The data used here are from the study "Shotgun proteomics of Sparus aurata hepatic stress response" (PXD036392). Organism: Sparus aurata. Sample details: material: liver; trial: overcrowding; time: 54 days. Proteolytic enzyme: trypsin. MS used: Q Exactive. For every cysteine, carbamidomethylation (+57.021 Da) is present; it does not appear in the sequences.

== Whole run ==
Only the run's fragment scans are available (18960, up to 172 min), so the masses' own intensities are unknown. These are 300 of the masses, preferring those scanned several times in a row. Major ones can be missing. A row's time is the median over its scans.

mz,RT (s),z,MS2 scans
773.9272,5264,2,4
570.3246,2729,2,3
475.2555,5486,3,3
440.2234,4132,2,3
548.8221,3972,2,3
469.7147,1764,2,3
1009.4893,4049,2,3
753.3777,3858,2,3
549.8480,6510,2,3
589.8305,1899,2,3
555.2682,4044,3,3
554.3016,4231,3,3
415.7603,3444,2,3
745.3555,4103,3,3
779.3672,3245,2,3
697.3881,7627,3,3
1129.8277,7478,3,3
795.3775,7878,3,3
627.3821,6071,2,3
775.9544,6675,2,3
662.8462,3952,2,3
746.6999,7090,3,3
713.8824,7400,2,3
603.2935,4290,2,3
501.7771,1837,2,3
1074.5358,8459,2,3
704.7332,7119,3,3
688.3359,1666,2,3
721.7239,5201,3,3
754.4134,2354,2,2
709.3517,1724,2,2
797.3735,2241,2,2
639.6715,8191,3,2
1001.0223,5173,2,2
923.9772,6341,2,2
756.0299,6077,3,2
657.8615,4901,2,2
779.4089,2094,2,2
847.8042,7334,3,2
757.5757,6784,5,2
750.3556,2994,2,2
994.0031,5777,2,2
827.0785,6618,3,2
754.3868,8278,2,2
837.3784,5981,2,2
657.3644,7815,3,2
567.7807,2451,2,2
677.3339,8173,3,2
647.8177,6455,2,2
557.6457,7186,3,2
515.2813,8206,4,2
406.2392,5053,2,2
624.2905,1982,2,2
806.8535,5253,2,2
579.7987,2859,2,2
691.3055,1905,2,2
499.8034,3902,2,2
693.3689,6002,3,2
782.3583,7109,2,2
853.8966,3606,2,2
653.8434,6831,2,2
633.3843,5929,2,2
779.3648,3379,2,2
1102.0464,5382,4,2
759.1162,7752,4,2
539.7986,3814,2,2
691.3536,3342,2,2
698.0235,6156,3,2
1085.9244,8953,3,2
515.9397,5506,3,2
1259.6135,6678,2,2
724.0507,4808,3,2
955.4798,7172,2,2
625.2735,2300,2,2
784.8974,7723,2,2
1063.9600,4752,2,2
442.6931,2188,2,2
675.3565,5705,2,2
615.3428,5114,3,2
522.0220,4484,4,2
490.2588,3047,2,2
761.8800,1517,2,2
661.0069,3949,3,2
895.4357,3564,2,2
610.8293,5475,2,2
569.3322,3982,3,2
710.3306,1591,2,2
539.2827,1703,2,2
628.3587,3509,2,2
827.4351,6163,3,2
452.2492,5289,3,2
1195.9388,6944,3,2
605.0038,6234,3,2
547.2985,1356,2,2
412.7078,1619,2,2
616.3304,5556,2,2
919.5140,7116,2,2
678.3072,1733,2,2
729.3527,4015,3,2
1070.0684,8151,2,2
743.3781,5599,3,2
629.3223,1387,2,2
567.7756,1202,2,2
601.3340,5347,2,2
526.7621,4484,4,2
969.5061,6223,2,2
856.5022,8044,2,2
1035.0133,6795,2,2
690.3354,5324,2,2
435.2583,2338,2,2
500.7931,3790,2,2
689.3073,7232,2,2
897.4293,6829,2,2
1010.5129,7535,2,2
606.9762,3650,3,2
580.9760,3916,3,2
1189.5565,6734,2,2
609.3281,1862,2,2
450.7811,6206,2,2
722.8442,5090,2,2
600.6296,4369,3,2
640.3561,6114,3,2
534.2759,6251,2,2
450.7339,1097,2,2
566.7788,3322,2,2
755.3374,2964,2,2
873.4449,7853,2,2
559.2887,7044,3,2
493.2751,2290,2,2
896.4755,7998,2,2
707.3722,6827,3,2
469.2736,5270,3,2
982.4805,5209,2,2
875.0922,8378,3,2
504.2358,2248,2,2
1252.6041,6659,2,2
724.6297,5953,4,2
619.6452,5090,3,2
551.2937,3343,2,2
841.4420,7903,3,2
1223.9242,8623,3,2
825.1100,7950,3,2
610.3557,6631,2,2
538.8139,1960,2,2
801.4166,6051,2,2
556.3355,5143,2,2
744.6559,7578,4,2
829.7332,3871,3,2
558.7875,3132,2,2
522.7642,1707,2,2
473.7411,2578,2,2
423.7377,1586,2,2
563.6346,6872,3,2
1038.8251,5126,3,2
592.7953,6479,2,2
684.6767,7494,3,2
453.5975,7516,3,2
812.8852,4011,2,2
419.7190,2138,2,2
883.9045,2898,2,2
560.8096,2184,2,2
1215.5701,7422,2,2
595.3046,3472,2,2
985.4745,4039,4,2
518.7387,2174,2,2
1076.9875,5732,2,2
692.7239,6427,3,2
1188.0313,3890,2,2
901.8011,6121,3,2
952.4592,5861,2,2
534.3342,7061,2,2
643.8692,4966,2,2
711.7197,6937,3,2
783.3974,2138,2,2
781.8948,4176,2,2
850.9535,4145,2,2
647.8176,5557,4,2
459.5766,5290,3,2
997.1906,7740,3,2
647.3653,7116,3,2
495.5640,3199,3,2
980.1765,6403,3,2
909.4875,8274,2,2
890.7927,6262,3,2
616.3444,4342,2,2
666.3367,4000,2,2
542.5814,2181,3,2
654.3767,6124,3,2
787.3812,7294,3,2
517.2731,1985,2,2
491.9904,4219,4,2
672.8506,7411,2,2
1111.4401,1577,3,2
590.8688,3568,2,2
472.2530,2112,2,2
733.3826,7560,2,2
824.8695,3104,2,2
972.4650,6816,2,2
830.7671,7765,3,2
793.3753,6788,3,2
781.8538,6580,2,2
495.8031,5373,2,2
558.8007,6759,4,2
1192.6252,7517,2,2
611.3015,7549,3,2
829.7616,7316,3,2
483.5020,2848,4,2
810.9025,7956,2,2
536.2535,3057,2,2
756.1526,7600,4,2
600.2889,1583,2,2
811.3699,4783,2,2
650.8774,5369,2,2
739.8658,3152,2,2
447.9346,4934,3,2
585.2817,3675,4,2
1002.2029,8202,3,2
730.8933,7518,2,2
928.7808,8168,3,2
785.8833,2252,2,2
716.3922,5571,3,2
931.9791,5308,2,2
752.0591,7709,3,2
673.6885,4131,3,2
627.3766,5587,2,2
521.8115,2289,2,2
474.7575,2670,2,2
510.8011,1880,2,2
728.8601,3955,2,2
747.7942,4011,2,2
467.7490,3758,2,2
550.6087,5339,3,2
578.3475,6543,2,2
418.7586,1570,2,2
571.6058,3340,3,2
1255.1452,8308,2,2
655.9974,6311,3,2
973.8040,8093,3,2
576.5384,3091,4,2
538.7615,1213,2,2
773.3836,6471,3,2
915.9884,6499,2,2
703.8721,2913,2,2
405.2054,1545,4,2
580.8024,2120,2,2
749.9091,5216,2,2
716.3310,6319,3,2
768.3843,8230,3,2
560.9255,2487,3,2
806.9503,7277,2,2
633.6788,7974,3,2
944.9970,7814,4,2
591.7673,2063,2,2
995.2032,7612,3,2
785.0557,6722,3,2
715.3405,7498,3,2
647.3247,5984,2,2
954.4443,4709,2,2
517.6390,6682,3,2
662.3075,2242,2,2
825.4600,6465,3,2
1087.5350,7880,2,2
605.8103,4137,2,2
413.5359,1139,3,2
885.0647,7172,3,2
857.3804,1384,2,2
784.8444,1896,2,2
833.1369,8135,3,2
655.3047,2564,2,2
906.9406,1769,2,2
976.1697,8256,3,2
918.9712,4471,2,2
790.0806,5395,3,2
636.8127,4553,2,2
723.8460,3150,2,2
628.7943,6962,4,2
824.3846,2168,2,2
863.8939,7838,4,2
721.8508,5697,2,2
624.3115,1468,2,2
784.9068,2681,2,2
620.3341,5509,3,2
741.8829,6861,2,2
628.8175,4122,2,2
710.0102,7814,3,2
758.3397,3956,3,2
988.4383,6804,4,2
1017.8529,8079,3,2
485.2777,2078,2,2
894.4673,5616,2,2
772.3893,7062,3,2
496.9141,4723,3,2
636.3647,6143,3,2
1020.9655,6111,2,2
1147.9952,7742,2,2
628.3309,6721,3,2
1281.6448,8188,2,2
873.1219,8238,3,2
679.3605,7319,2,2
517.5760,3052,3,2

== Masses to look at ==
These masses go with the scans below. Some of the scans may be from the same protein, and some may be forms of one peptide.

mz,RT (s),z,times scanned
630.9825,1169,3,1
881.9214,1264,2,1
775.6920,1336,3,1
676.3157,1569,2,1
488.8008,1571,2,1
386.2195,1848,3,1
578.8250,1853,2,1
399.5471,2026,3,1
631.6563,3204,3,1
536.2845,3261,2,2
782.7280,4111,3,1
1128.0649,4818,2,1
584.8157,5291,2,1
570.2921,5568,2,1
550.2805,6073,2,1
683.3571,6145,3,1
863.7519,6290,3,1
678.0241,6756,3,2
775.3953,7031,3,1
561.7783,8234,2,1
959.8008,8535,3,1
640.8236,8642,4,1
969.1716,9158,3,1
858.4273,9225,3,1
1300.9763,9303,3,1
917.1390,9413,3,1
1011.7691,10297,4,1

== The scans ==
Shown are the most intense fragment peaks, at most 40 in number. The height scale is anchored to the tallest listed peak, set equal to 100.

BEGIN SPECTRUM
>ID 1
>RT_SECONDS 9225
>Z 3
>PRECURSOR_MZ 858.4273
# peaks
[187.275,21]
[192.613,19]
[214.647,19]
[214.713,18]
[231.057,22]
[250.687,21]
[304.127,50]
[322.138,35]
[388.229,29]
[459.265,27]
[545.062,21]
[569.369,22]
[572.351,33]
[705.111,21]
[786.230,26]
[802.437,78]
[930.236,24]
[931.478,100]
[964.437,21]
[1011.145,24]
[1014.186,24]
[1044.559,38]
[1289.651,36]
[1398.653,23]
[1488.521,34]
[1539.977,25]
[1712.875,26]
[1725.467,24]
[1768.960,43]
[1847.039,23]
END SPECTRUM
Putative IDs:
1) YSAMLAGFQTTINMLETELANVR | high
Matched peaks: y3 (388.229); y4 (459.265); y5 (572.351); y7 (802.437); y8 (931.478); y9 (1044.559); y11 (1289.651); b3 (322.138); b13 (1398.653); b3-H2O (304.127)

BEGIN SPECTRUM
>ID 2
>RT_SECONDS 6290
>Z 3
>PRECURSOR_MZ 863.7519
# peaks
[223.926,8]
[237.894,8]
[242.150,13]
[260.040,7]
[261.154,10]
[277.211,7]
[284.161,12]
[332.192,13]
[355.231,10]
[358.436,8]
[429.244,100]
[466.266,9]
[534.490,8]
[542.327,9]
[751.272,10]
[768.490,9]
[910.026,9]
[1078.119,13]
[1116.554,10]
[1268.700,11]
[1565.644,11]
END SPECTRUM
Putative IDs:
1) YGPGFHSDMDGNSSIQQILIPANK | high
Matched peaks: y2 (261.154); y3 (332.192); y4 (429.244); y5 (542.327); y7 (768.490); int IQ (242.150); int QIL (355.231)

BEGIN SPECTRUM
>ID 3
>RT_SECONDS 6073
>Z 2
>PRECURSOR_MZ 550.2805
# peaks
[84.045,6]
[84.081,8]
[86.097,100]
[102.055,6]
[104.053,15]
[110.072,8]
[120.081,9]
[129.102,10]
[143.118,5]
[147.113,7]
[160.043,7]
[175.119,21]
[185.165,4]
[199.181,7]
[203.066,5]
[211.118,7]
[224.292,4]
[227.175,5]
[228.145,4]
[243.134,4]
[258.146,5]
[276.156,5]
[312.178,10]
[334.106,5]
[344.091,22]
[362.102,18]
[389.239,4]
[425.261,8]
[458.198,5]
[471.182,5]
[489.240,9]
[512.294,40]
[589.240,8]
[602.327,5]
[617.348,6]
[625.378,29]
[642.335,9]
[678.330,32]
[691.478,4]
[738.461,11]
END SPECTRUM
Putative IDs:
1) [+27.9949]-MSDLLSIHR | high
Matched peaks: y1 (175.119); y2 (312.178); y3 (425.261); y4 (512.294); y5 (625.378); y6 (738.461); b1 (160.043); b3 (362.102); b3-H2O (344.091); a3 (334.106); int LL-CO (199.181); int SD (203.066); int LL (227.175); immonium L/I (86.097); immonium M (104.053); immonium H (110.072)

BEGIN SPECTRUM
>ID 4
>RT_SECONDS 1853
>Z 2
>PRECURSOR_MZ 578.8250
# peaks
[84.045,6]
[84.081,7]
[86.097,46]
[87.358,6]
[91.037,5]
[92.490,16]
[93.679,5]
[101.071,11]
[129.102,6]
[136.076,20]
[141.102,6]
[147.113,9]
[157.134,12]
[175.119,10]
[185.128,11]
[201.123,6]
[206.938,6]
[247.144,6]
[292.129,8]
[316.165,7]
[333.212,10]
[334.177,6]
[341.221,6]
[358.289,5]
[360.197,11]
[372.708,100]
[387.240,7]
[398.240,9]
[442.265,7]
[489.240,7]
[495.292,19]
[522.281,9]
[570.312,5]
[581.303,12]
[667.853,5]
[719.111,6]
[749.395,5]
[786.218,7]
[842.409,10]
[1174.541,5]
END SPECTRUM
Putative IDs:
1) IALDVREQGR | very high
Matched peaks: y1 (175.119); y3 (360.197); y4 (489.240); y6++ (372.708); y9++ (522.281); b2 (185.128); y7-NH3 (842.409); a2 (157.134); precursor-NH3++ (570.312); immonium E-H2O (84.045); immonium L/I (86.097); immonium Q (101.071)

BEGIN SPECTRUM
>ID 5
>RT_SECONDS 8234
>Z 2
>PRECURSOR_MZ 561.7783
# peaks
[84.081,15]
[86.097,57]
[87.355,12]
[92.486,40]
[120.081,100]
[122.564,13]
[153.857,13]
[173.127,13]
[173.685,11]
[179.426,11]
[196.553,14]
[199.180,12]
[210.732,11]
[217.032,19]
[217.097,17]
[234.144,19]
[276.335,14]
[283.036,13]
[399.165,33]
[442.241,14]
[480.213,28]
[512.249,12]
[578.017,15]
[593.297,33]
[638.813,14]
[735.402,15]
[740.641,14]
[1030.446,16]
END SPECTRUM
Putative IDs:
1) [-17.0265]-QAFSLIDMSK | high
Matched peaks: y2 (234.144); y4 (480.213); y5 (593.297); b4-H2O (399.165); b5-H2O (512.249); immonium K-NH3 (84.081); immonium L/I (86.097); immonium F (120.081)

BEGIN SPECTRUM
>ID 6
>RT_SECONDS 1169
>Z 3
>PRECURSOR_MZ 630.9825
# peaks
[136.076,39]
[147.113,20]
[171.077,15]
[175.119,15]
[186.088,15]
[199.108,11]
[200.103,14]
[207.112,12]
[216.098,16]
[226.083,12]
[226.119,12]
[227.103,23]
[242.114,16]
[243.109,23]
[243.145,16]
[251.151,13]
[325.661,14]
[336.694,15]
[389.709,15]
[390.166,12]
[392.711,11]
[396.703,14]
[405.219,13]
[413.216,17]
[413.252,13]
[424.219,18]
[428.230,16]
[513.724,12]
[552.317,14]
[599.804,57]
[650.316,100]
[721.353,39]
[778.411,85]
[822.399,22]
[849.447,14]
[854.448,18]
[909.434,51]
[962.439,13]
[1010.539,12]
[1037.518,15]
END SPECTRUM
Putative IDs:
1) KVGQQNQAQSTAPEYNK | very high
Matched peaks: y1 (147.113); y3 (424.219); y5 (650.316); y5++ (325.661); y6 (721.353); y7 (822.399); y8 (909.434); b4 (413.252); b8 (854.448); y2-H2O (243.145); int PEY (390.166); int VGQQ (413.216); immonium Y (136.076)

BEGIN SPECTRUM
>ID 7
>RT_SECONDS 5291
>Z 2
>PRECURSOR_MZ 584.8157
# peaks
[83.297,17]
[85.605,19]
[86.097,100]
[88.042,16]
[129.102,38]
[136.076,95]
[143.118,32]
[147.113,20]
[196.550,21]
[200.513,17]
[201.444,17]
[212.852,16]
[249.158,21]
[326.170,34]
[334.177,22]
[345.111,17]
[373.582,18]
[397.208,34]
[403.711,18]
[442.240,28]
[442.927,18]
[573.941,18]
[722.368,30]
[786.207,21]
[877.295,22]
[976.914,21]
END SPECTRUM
Putative IDs:
1) AVYIPDIYSK | high
Matched peaks: y1 (147.113); y3 (397.208); y6 (722.368); b3 (334.177); y1-H2O (129.102); a2 (143.118); int IPD (326.170); immonium L/I (86.097); immonium Y (136.076)

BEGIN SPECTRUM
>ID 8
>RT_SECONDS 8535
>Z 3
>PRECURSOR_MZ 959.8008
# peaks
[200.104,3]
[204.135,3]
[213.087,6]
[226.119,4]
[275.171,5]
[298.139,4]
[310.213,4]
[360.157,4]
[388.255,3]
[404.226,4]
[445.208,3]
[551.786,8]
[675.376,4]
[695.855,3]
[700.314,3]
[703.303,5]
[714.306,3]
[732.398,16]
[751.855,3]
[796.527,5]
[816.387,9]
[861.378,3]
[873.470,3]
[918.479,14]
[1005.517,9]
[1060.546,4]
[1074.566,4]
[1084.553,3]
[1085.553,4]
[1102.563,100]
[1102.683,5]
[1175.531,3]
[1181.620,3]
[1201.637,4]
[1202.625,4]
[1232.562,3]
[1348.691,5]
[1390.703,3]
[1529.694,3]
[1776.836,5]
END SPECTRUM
Putative IDs:
1) LKSDDWAPDFGPAEFVPSWGATVTGAR | high
Matched peaks: y4 (404.226); y7 (675.376); y8 (732.398); y9 (918.479); y10 (1005.517); y11 (1102.563); y11++ (551.786); y12 (1201.637); y13 (1348.691); b7 (816.387); b10 (1175.531); b11 (1232.562); b14 (1529.694); y11-H2O (1084.553); y11-NH3 (1085.553); int PD (213.087); int GPA (226.119); int PAE (298.139); int PDF (360.157); int PAEF (445.208)

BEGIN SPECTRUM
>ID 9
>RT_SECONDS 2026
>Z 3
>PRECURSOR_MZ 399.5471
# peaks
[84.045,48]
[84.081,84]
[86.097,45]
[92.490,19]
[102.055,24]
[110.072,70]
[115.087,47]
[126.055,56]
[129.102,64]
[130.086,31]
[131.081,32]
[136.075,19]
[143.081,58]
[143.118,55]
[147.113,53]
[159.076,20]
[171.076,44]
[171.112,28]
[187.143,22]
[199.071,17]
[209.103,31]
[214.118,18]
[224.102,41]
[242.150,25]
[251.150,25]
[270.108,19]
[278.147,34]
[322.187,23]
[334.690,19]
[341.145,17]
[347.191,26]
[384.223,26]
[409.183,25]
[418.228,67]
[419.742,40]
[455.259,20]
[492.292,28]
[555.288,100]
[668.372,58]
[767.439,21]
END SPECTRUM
Putative IDs:
1) ESAAAVLHAAEK | very high
Matched peaks: y1 (147.113); y3 (347.191); y4 (418.228); y5 (555.288); y5++ (278.147); y6 (668.372); y6++ (334.690); y7 (767.439); y7++ (384.223); y8++ (419.742); y9++ (455.259); y1-H2O (129.102); y1-NH3 (130.086); b2-H2O (199.071); b3-H2O (270.108); b4-H2O (341.145); a1 (102.055); int AA-CO (115.087); int SA-CO (131.081); int AA (143.081); int AV-CO (143.118); int SA (159.076); int AV (171.112); int HA (209.103); int AAA (214.118); int AAV (242.150); int LH (251.150); int LHA (322.187); int HAAE (409.183); immonium E-H2O (84.045); immonium K-NH3 (84.081); immonium L/I (86.097); immonium H (110.072)

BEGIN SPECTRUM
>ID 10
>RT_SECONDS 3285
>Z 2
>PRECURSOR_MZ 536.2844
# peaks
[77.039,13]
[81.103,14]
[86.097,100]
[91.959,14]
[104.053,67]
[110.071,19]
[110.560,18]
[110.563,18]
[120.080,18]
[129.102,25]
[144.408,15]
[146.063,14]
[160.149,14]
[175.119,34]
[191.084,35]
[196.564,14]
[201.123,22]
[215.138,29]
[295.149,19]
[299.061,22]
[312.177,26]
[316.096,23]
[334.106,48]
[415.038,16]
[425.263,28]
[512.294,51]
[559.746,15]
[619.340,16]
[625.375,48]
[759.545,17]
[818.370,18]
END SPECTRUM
Against scan 3, the neutral mass is about 27.99 Da lighter. Recurring here: that scan's y1, y2, y3, y4 and y5. Moved by the same mass: scan 3's b3 to 334.106.
Putative IDs:
1) MSDLLSIHR | very high
Matched peaks: y1 (175.119); y2 (312.177); y3 (425.263); y4 (512.294); y5 (625.375); b3 (334.106); y2-NH3 (295.149); b3-H2O (316.096); a2 (191.084); int LS (201.123); immonium L/I (86.097); immonium M (104.053); immonium H (110.071)

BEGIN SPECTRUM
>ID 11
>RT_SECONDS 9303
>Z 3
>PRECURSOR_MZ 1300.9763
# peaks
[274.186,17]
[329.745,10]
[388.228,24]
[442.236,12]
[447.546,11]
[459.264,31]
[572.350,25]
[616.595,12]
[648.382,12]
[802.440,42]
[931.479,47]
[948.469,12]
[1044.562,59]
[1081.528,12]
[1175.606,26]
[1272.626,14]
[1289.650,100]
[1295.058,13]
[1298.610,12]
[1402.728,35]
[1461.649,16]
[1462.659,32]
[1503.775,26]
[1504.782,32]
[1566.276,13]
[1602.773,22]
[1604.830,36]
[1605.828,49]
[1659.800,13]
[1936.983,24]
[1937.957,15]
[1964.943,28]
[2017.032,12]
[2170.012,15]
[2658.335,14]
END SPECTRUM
Compared with scan 1, this peptide measures about 1327.65 Da heavier. Shared peaks include scan 1's y3, y4, y5, y7, y8, y9 and y11.
Putative IDs:
1) GALENTLADTEGRYSAMLAGFQTTINMLETELANVR | high
Matched peaks: y2 (274.186); y3 (388.228); y4 (459.264); y5 (572.350); y7 (802.440); y8 (931.479); y9 (1044.562); y10 (1175.606); y11 (1289.650); y12 (1402.728); y13 (1503.775); y14 (1604.830); y17 (1936.983); y28++ (1566.276); b19 (1964.943); y4-NH3 (442.236); y11-NH3 (1272.626); y13 iso1 (1504.782); y14 iso1 (1605.828)

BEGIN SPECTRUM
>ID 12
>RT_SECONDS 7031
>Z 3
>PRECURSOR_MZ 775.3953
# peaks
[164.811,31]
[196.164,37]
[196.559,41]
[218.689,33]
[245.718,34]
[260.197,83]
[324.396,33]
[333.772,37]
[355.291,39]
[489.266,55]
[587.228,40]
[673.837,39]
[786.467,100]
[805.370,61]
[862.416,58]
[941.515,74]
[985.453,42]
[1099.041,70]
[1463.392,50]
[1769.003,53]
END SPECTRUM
Putative IDs:
1) KGPAAERDYSNYWAIINDLK | low
Matched peaks: y2 (260.197); y4 (489.266); y7 (786.467); b14++ (805.370)

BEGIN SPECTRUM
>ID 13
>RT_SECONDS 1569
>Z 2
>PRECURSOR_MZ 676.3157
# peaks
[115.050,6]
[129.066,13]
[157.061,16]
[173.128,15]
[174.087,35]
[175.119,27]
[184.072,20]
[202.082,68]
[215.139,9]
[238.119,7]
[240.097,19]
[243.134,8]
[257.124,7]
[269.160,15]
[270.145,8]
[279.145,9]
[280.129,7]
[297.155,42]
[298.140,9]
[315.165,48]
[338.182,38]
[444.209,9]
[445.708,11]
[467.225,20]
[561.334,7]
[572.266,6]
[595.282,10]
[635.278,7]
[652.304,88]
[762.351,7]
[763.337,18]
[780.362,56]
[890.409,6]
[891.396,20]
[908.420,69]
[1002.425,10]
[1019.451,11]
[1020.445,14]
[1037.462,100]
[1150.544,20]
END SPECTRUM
Putative IDs:
1) NSIEQQGQEYR | very high
Matched peaks: y1 (175.119); y2 (338.182); y3 (467.225); y4 (595.282); y5 (652.304); y6 (780.362); y7 (908.420); y8 (1037.462); y9 (1150.544); b2 (202.082); b3 (315.165); b4 (444.209); b5 (572.266); y5-NH3 (635.278); y6-H2O (762.351); y6-NH3 (763.337); y7-H2O (890.409); y7-NH3 (891.396); y7-H2O++ (445.708); y8-H2O (1019.451); y8-NH3 (1020.445); b2-H2O (184.072); b3-H2O (297.155); b3-NH3 (298.140); a2 (174.087); int IE-CO (215.139); int IE (243.134); int QQ (257.124)

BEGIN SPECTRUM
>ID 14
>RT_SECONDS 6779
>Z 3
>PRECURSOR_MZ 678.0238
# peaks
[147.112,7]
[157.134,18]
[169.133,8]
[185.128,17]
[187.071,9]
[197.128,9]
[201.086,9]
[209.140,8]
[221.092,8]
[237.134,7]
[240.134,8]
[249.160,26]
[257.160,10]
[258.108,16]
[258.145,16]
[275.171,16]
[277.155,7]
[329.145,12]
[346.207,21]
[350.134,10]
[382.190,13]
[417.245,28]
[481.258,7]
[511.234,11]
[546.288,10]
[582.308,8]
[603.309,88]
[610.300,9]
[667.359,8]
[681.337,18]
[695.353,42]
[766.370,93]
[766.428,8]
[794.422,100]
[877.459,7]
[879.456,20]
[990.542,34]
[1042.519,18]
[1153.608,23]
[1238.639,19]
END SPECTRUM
Putative IDs:
1) LAEMLHVPVYLYGEAAQK | very high
Matched peaks: y1 (147.112); y2 (275.171); y3 (346.207); y4 (417.245); y5 (546.288); y6 (603.309); y7 (766.370); y8 (879.456); y9 (1042.519); y11 (1238.639); b2 (185.128); b6 (695.353); b7 (794.422); b9 (990.542); b10 (1153.608); y2-H2O (257.160); y2-NH3 (258.145); a2 (157.134); a6 (667.359); a7 (766.428); int VP-CO (169.133); int GE (187.071); int VP (197.128); int AE (201.086); int HV-CO (209.140); int YG (221.092); int HV (237.134); int YL-CO (249.160); int GEA (258.108); int YL (277.155); int GEAA (329.145); int YGE (350.134); int MLH (382.190); int MLHV (481.258); int EMLH (511.234)

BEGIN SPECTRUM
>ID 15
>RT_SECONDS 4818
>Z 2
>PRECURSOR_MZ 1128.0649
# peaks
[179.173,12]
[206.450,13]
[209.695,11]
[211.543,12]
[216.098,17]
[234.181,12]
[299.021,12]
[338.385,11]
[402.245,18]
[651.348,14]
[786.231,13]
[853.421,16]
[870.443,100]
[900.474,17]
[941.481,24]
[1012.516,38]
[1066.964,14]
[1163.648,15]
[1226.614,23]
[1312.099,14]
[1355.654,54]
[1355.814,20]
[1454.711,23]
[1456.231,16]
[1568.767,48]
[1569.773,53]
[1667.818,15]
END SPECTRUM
Putative IDs:
1) SQLTGTVNVEVDAAPQQDLNR | very high
Matched peaks: y3 (402.245); y7 (870.443); y8 (941.481); y9 (1012.516); y11 (1226.614); y12 (1355.654); y13 (1454.711); y14 (1568.767); b2 (216.098); b9 (900.474); y7-NH3 (853.421); y14 iso1 (1569.773)

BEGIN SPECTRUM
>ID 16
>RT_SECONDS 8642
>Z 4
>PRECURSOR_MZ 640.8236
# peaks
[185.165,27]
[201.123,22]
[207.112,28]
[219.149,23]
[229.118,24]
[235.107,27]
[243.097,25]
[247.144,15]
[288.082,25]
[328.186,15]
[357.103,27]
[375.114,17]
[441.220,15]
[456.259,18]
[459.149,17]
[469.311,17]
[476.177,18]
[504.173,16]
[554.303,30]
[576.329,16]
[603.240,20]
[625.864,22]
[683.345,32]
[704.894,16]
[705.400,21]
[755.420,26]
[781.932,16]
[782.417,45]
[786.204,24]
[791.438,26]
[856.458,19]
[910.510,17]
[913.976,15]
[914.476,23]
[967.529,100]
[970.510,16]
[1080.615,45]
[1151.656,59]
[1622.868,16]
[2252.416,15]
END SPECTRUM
Putative IDs:
1) DGDSFVLDMATSAVALGKVELHER | very high
Matched peaks: y3 (441.220); y4 (554.303); y5 (683.345); y6 (782.417); y7 (910.510); y8 (967.529); y9 (1080.615); y10 (1151.656); y10++ (576.329); y11++ (625.864); y13++ (704.894); y14++ (755.420); y16++ (856.458); y17++ (913.976); y18++ (970.510); b3 (288.082); b4 (375.114); y15-H2O++ (781.932); b4-H2O (357.103); b5-H2O (504.173); b6-H2O (603.240); int LD-CO (201.123); int SF-CO (207.112); int FV-CO (219.149); int LD (229.118); int SF (235.107); int FV (247.144); int VLD (328.186); y13++ iso1 (705.400); y17++ iso1 (914.476)

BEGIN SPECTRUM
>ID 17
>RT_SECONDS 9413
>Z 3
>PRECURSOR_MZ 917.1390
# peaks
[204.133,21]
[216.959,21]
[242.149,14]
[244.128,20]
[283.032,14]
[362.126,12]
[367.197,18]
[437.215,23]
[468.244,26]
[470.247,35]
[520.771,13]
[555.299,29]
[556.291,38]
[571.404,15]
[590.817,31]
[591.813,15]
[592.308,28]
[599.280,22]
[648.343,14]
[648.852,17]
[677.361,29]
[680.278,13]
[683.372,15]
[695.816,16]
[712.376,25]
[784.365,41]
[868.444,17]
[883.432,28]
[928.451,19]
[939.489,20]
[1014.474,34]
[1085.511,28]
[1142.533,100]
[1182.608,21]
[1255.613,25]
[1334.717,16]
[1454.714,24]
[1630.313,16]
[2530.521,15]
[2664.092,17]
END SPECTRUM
Putative IDs:
1) TAAPGGGSVSAAIAALGAALGAMVGQMTYGK | high
Matched peaks: y2 (204.133); y3 (367.197); y4 (468.244); y7 (784.365); y8 (883.432); y9 (1014.474); y10 (1085.511); y11 (1142.533); y12 (1255.613); y15 (1454.714); b3 (244.128); b8 (599.280); b15 (1182.608); b6-H2O (437.215); int ALG (242.149)

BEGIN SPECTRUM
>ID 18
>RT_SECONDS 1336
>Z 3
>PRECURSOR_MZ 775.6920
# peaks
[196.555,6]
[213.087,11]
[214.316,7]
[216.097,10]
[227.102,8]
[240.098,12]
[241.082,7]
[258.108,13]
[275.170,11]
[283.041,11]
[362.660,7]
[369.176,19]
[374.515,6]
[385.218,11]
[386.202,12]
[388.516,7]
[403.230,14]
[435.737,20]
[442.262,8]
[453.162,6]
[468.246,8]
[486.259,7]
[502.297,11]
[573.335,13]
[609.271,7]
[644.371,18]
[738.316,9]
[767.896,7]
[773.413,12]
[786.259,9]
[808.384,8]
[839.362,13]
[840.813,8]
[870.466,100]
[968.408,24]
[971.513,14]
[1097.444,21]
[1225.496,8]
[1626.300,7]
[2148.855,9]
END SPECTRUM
Putative IDs:
1) SQQQHETEEQETPEAAVQQK | very high
Matched peaks: y2 (275.170); y3 (403.230); y4 (502.297); y5 (573.335); y6 (644.371); y7 (773.413); y8 (870.466); y8++ (435.737); y9 (971.513); y9++ (486.259); b2 (216.097); b5 (609.271); b6 (738.316); b7 (839.362); b8 (968.408); b9 (1097.444); b10 (1225.496); y3-H2O (385.218); y3-NH3 (386.202); int PE (227.102); int EQ-H2O (240.098); int EQ (258.108); int PEAA (369.176); int PEAAV (468.246)

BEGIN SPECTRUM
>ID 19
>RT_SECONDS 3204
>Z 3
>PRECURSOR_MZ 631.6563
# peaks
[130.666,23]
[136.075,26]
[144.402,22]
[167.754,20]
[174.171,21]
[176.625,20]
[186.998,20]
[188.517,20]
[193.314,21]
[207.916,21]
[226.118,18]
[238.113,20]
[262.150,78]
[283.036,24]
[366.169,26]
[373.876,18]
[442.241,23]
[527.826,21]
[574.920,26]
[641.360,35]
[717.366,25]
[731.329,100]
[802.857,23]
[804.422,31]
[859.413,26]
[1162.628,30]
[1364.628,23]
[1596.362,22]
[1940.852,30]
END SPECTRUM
Putative IDs:
1) ERIIEYMVKPQEDSR | high
Matched peaks: y2 (262.150); y6 (731.329); y6++ (366.169); b5 (641.360); b6 (804.422); b9 (1162.628); int PQ (226.118); immonium Y (136.075)

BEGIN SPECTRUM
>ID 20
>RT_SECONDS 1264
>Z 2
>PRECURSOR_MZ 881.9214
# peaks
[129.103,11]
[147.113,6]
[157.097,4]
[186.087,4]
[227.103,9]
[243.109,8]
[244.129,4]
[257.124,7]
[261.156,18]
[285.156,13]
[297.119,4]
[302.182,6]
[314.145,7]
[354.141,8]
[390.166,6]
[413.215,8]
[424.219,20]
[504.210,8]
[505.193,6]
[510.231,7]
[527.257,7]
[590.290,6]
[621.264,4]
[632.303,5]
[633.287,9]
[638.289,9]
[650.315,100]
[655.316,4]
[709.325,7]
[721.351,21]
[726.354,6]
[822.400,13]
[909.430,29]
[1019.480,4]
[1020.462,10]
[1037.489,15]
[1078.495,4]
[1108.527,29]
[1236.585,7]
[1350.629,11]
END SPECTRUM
Compared with scan 6, the neutral mass is about 128.10 Da lighter. Recurring here: scan 6's y1, y3, y5, y6, y7 and y8. Moved by the same mass: scan 6's b4 to 285.156 (b3 here), b8 to 726.354 (b7 here).
Putative IDs:
1) VGQQNQAQSTAPEYNK | very high
Matched peaks: y1 (147.113); y2 (261.156); y3 (424.219); y5 (650.315); y6 (721.351); y7 (822.400); y8 (909.430); y9 (1037.489); y10 (1108.527); y11 (1236.585); y12 (1350.629); b2 (157.097); b3 (285.156); b4 (413.215); b5 (527.257); b6 (655.316); b7 (726.354); y2-NH3 (244.129); y5-H2O (632.303); y5-NH3 (633.287); y9-H2O (1019.480); y9-NH3 (1020.462); b5-NH3 (510.231); b6-NH3 (638.289); b7-NH3 (709.325); a2 (129.103); int GQ (186.087); int PE (227.103); int QN (243.109); int QQ (257.124); int GQQ (314.145); int PEY (390.166); int PEYN (504.210)

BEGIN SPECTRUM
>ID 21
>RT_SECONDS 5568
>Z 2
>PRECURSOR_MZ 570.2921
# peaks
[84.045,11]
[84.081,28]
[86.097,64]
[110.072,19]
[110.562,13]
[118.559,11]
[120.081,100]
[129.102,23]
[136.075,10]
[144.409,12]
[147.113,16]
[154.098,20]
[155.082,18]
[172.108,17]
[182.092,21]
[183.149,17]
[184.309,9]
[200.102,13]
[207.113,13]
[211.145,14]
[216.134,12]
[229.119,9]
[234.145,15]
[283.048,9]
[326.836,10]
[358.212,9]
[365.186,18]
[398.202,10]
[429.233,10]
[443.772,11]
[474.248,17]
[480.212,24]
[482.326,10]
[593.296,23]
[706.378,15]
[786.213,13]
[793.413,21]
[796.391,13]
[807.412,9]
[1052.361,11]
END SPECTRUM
Compared with scan 5, this peptide measures about 17.03 Da heavier. Recurring here: that scan's y2, y4 and y5.
Putative IDs:
1) QAFSLIDMSK | very high
Matched peaks: y1 (147.113); y2 (234.145); y3 (365.186); y4 (480.212); y5 (593.296); y6 (706.378); y7 (793.413); b2 (200.102); y1-H2O (129.102); y2-H2O (216.134); b2-H2O (182.092); a2 (172.108); int ID (229.119); int SLID (429.233); immonium Q-NH3 (84.045); immonium K-NH3 (84.081); immonium L/I (86.097); immonium F (120.081)

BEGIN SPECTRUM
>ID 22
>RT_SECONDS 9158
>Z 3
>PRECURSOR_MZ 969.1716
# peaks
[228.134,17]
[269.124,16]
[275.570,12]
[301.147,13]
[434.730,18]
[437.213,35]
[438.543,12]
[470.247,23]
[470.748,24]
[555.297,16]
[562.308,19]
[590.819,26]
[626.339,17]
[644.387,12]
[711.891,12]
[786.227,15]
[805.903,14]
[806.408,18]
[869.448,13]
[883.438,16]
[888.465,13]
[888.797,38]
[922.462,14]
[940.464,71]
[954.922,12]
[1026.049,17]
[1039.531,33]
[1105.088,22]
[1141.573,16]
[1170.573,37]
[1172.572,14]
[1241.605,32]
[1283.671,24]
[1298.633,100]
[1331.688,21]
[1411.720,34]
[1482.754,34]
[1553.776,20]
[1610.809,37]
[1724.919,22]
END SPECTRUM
Against scan 17, the neutral mass is about 156.10 Da heavier. Shifted by that mass: scan 17's y7 to 940.464 (y8 here), y8 to 1039.531 (y9 here), y9 to 1170.573 (y10 here), y10 to 1241.605 (y11 here), y11 to 1298.633 (y12 here).
Putative IDs:
1) TAAPGGGSVSAAIAALGAALGAMVGQMTYGKR | high
Matched peaks: y7 (883.438); y8 (940.464); y9 (1039.531); y10 (1170.573); y11 (1241.605); y12 (1298.633); y13 (1411.720); y14 (1482.754); y15 (1553.776); y16 (1610.809); y16++ (805.903); y29++ (1331.688); y8-H2O (922.462); b6-H2O (437.213); int PGGG (269.124); int GGSV (301.147); y16++ iso1 (806.408)

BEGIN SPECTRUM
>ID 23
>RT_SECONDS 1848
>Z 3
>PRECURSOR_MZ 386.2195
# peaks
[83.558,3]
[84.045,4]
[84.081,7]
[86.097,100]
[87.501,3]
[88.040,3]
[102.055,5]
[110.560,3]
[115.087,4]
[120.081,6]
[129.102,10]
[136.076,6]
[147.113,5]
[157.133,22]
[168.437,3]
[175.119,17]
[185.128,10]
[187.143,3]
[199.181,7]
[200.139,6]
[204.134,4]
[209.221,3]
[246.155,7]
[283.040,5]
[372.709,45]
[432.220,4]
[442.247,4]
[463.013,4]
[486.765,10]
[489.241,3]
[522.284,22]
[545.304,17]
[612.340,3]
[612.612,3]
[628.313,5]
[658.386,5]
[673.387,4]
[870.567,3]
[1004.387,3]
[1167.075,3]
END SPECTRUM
The same neutral mass as scan 4, at another charge and at about the same time. Recurring here: that scan's b2, y1, y4, y6++ and y9++.
Putative IDs:
1) IALDVREQGR | very high
Matched peaks: y1 (175.119); y4 (489.241); y6++ (372.709); y8++ (486.765); y9++ (522.284); b2 (185.128); y5-NH3 (628.313); a2 (157.133); immonium E-H2O (84.045); immonium L/I (86.097); immonium D (88.040); immonium E (102.055)

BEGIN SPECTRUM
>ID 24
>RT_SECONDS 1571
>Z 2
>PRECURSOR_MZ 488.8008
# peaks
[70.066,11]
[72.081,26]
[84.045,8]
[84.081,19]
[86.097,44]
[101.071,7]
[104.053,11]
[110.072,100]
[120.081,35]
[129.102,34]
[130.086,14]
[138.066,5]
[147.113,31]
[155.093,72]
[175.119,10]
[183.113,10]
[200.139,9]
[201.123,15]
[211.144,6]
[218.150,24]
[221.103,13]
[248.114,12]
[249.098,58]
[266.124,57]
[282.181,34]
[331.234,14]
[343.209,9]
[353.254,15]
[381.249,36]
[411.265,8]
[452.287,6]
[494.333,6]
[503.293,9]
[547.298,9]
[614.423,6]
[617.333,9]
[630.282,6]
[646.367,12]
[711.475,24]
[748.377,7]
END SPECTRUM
Putative IDs:
1) HQPLAVIAK | very high
Matched peaks: y1 (147.113); y2 (218.150); y3 (331.234); y6 (614.423); y7 (711.475); b2 (266.124); b5 (547.298); b6 (646.367); y1-H2O (129.102); y1-NH3 (130.086); y2-H2O (200.139); y2-NH3 (201.123); b2-H2O (248.114); b2-NH3 (249.098); int PL (211.144); int PLA (282.181); int PLAV (381.249); int PLAVI (494.333); immonium P (70.066); immonium V (72.081); immonium Q-NH3 (84.045); immonium K-NH3 (84.081); immonium L/I (86.097); immonium Q (101.071); immonium H (110.072)

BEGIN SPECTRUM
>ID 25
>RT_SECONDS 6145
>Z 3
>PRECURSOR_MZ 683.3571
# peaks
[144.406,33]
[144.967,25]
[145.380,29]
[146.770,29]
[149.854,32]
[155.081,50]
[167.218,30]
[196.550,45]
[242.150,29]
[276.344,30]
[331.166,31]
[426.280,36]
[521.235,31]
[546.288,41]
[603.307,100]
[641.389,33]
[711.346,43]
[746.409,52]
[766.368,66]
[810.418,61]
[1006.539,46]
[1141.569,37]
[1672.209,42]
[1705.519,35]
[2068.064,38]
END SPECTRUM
Against scan 14, this peptide measures about 16.00 Da heavier. The peaks in common include that scan's y5, y6 and y7. Moved by the same mass: scan 14's b6 to 711.346, b7 to 810.418, b9 to 1006.539.
Putative IDs:
1) LAEM[+15.9949]LHVPVYLYGEAAQK | high
Matched peaks: y5 (546.288); y6 (603.307); y7 (766.368); y10 (1141.569); b6 (711.346); b7 (810.418); b9 (1006.539)

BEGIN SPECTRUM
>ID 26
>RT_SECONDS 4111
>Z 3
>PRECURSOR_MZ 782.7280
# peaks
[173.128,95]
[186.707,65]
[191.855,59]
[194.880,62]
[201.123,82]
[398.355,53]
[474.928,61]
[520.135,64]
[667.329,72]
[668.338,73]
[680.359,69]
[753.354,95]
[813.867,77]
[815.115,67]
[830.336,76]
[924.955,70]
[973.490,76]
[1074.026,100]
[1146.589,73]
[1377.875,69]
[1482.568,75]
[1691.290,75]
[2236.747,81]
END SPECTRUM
Putative IDs:
1) SLAEVLVEGDHRGHYSHGLNR | low
Matched peaks: y11++ (667.329); y13++ (753.354); y17++ (973.490); b2 (201.123); a2 (173.128)

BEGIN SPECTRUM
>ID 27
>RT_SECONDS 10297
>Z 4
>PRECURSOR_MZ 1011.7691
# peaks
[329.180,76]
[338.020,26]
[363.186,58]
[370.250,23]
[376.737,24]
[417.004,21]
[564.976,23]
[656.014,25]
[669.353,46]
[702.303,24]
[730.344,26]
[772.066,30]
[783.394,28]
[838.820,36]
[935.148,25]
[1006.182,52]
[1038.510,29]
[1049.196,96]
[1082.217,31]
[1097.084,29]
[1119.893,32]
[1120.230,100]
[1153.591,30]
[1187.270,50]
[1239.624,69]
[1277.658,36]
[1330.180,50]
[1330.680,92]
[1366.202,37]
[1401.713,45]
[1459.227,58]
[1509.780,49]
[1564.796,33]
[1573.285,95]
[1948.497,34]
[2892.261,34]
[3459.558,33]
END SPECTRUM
Putative IDs:
1) SQLTGTVNVEVDAAPQQDLNRVLEEIRAQYETITDK | low
Matched peaks: y3 (363.186); y11++ (669.353); y19++ (1153.591); y22++ (1330.180); y29+++ (1119.893); b3 (329.180); b8-H2O (783.394); b26-H2O++ (1401.713); y29+++ iso1 (1120.230); y22++ iso1 (1330.680)

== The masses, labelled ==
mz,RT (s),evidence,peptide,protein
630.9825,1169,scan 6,KVGQQNQAQSTAPEYNK,FUBP3
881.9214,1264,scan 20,VGQQNQAQSTAPEYNK,FUBP3
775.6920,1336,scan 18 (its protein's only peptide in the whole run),SQQQHETEEQETPEAAVQQK,PTPN1 (rests on one peptide)
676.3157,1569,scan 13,NSIEQQGQEYR,krt94 (or a close relative)
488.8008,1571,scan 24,HQPLAVIAK,TKT
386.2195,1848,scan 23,IALDVREQGR,FTCD
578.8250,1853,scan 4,IALDVREQGR,FTCD
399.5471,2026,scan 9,ESAAAVLHAAEK,FTCD
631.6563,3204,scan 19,ERIIEYMVKPQEDSR,FTCD
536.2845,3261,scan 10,MSDLLSIHR,Uncharacterized oxidoreductase YjmC-like (A0A671UD72)
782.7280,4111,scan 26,SLAEVLVEGDHRGHYSHGLNR (uncertain),"Uncharacterized oxidoreductase YjmC-like (A0A671UD72), if the peptide is right"
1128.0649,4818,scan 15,SQLTGTVNVEVDAAPQQDLNR,krt94 (or a close relative)
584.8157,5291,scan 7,AVYIPDIYSK,UFL1
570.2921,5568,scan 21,QAFSLIDMSK,FTCD
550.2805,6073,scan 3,[+27.9949]-MSDLLSIHR,Uncharacterized oxidoreductase YjmC-like (A0A671UD72)
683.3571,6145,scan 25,LAEM[+15.9949]LHVPVYLYGEAAQK,FTCD
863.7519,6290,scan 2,YGPGFHSDMDGNSSIQQILIPANK,FUBP3
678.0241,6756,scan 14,LAEMLHVPVYLYGEAAQK,FTCD
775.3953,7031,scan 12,KGPAAERDYSNYWAIINDLK (uncertain),"krt94 (or a close relative), if the peptide is right"
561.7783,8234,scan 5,[-17.0265]-QAFSLIDMSK,FTCD
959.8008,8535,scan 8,LKSDDWAPDFGPAEFVPSWGATVTGAR,FTCD
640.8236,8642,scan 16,DGDSFVLDMATSAVALGKVELHER,Uncharacterized oxidoreductase YjmC-like (A0A671UD72)
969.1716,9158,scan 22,TAAPGGGSVSAAIAALGAALGAMVGQMTYGKR,FTCD
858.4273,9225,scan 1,YSAMLAGFQTTINMLETELANVR,krt94 (or a close relative)
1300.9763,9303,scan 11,GALENTLADTEGRYSAMLAGFQTTINMLETELANVR,krt94 (or a close relative)
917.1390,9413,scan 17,TAAPGGGSVSAAIAALGAALGAMVGQMTYGK,FTCD
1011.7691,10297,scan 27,SQLTGTVNVEVDAAPQQDLNRVLEEIRAQYETITDK (uncertain),"krt94 (or a close relative), if the peptide is right"

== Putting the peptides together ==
- Scans 1, 11, 13 and 15: 4 peptides of Keratin 15 (krt94, A0A671TYG4). These scans cover residues 233-253 and 324-370 of its 416 residues. Scans 12 and 27 may belong here too.
- Scans 2, 6 and 20: 3 peptides of Far upstream element (FUSE) binding protein 3 (FUBP3, A0A671YSK0). These scans cover residues 151-174 and 491-507 of its 565 residues.
- Scans 3, 10 and 16: 2 peptides of Uncharacterized oxidoreductase YjmC-like (LOC115587339, A0A671UD72). These scans cover residues 170-193 and 292-300 of its 362 residues. Scan 26 may belong here too.
- Scans 4, 5, 8, 9, 14, 17, 19, 21, 22, 23 and 25: 8 peptides of Formimidoyltransferase-cyclodeaminase (FTCD, A0A671YZ77). These scans cover residues 68-77, 115-132, 153-179, 199-208, 319-333, 350-381 and 526-537 of its 539 residues.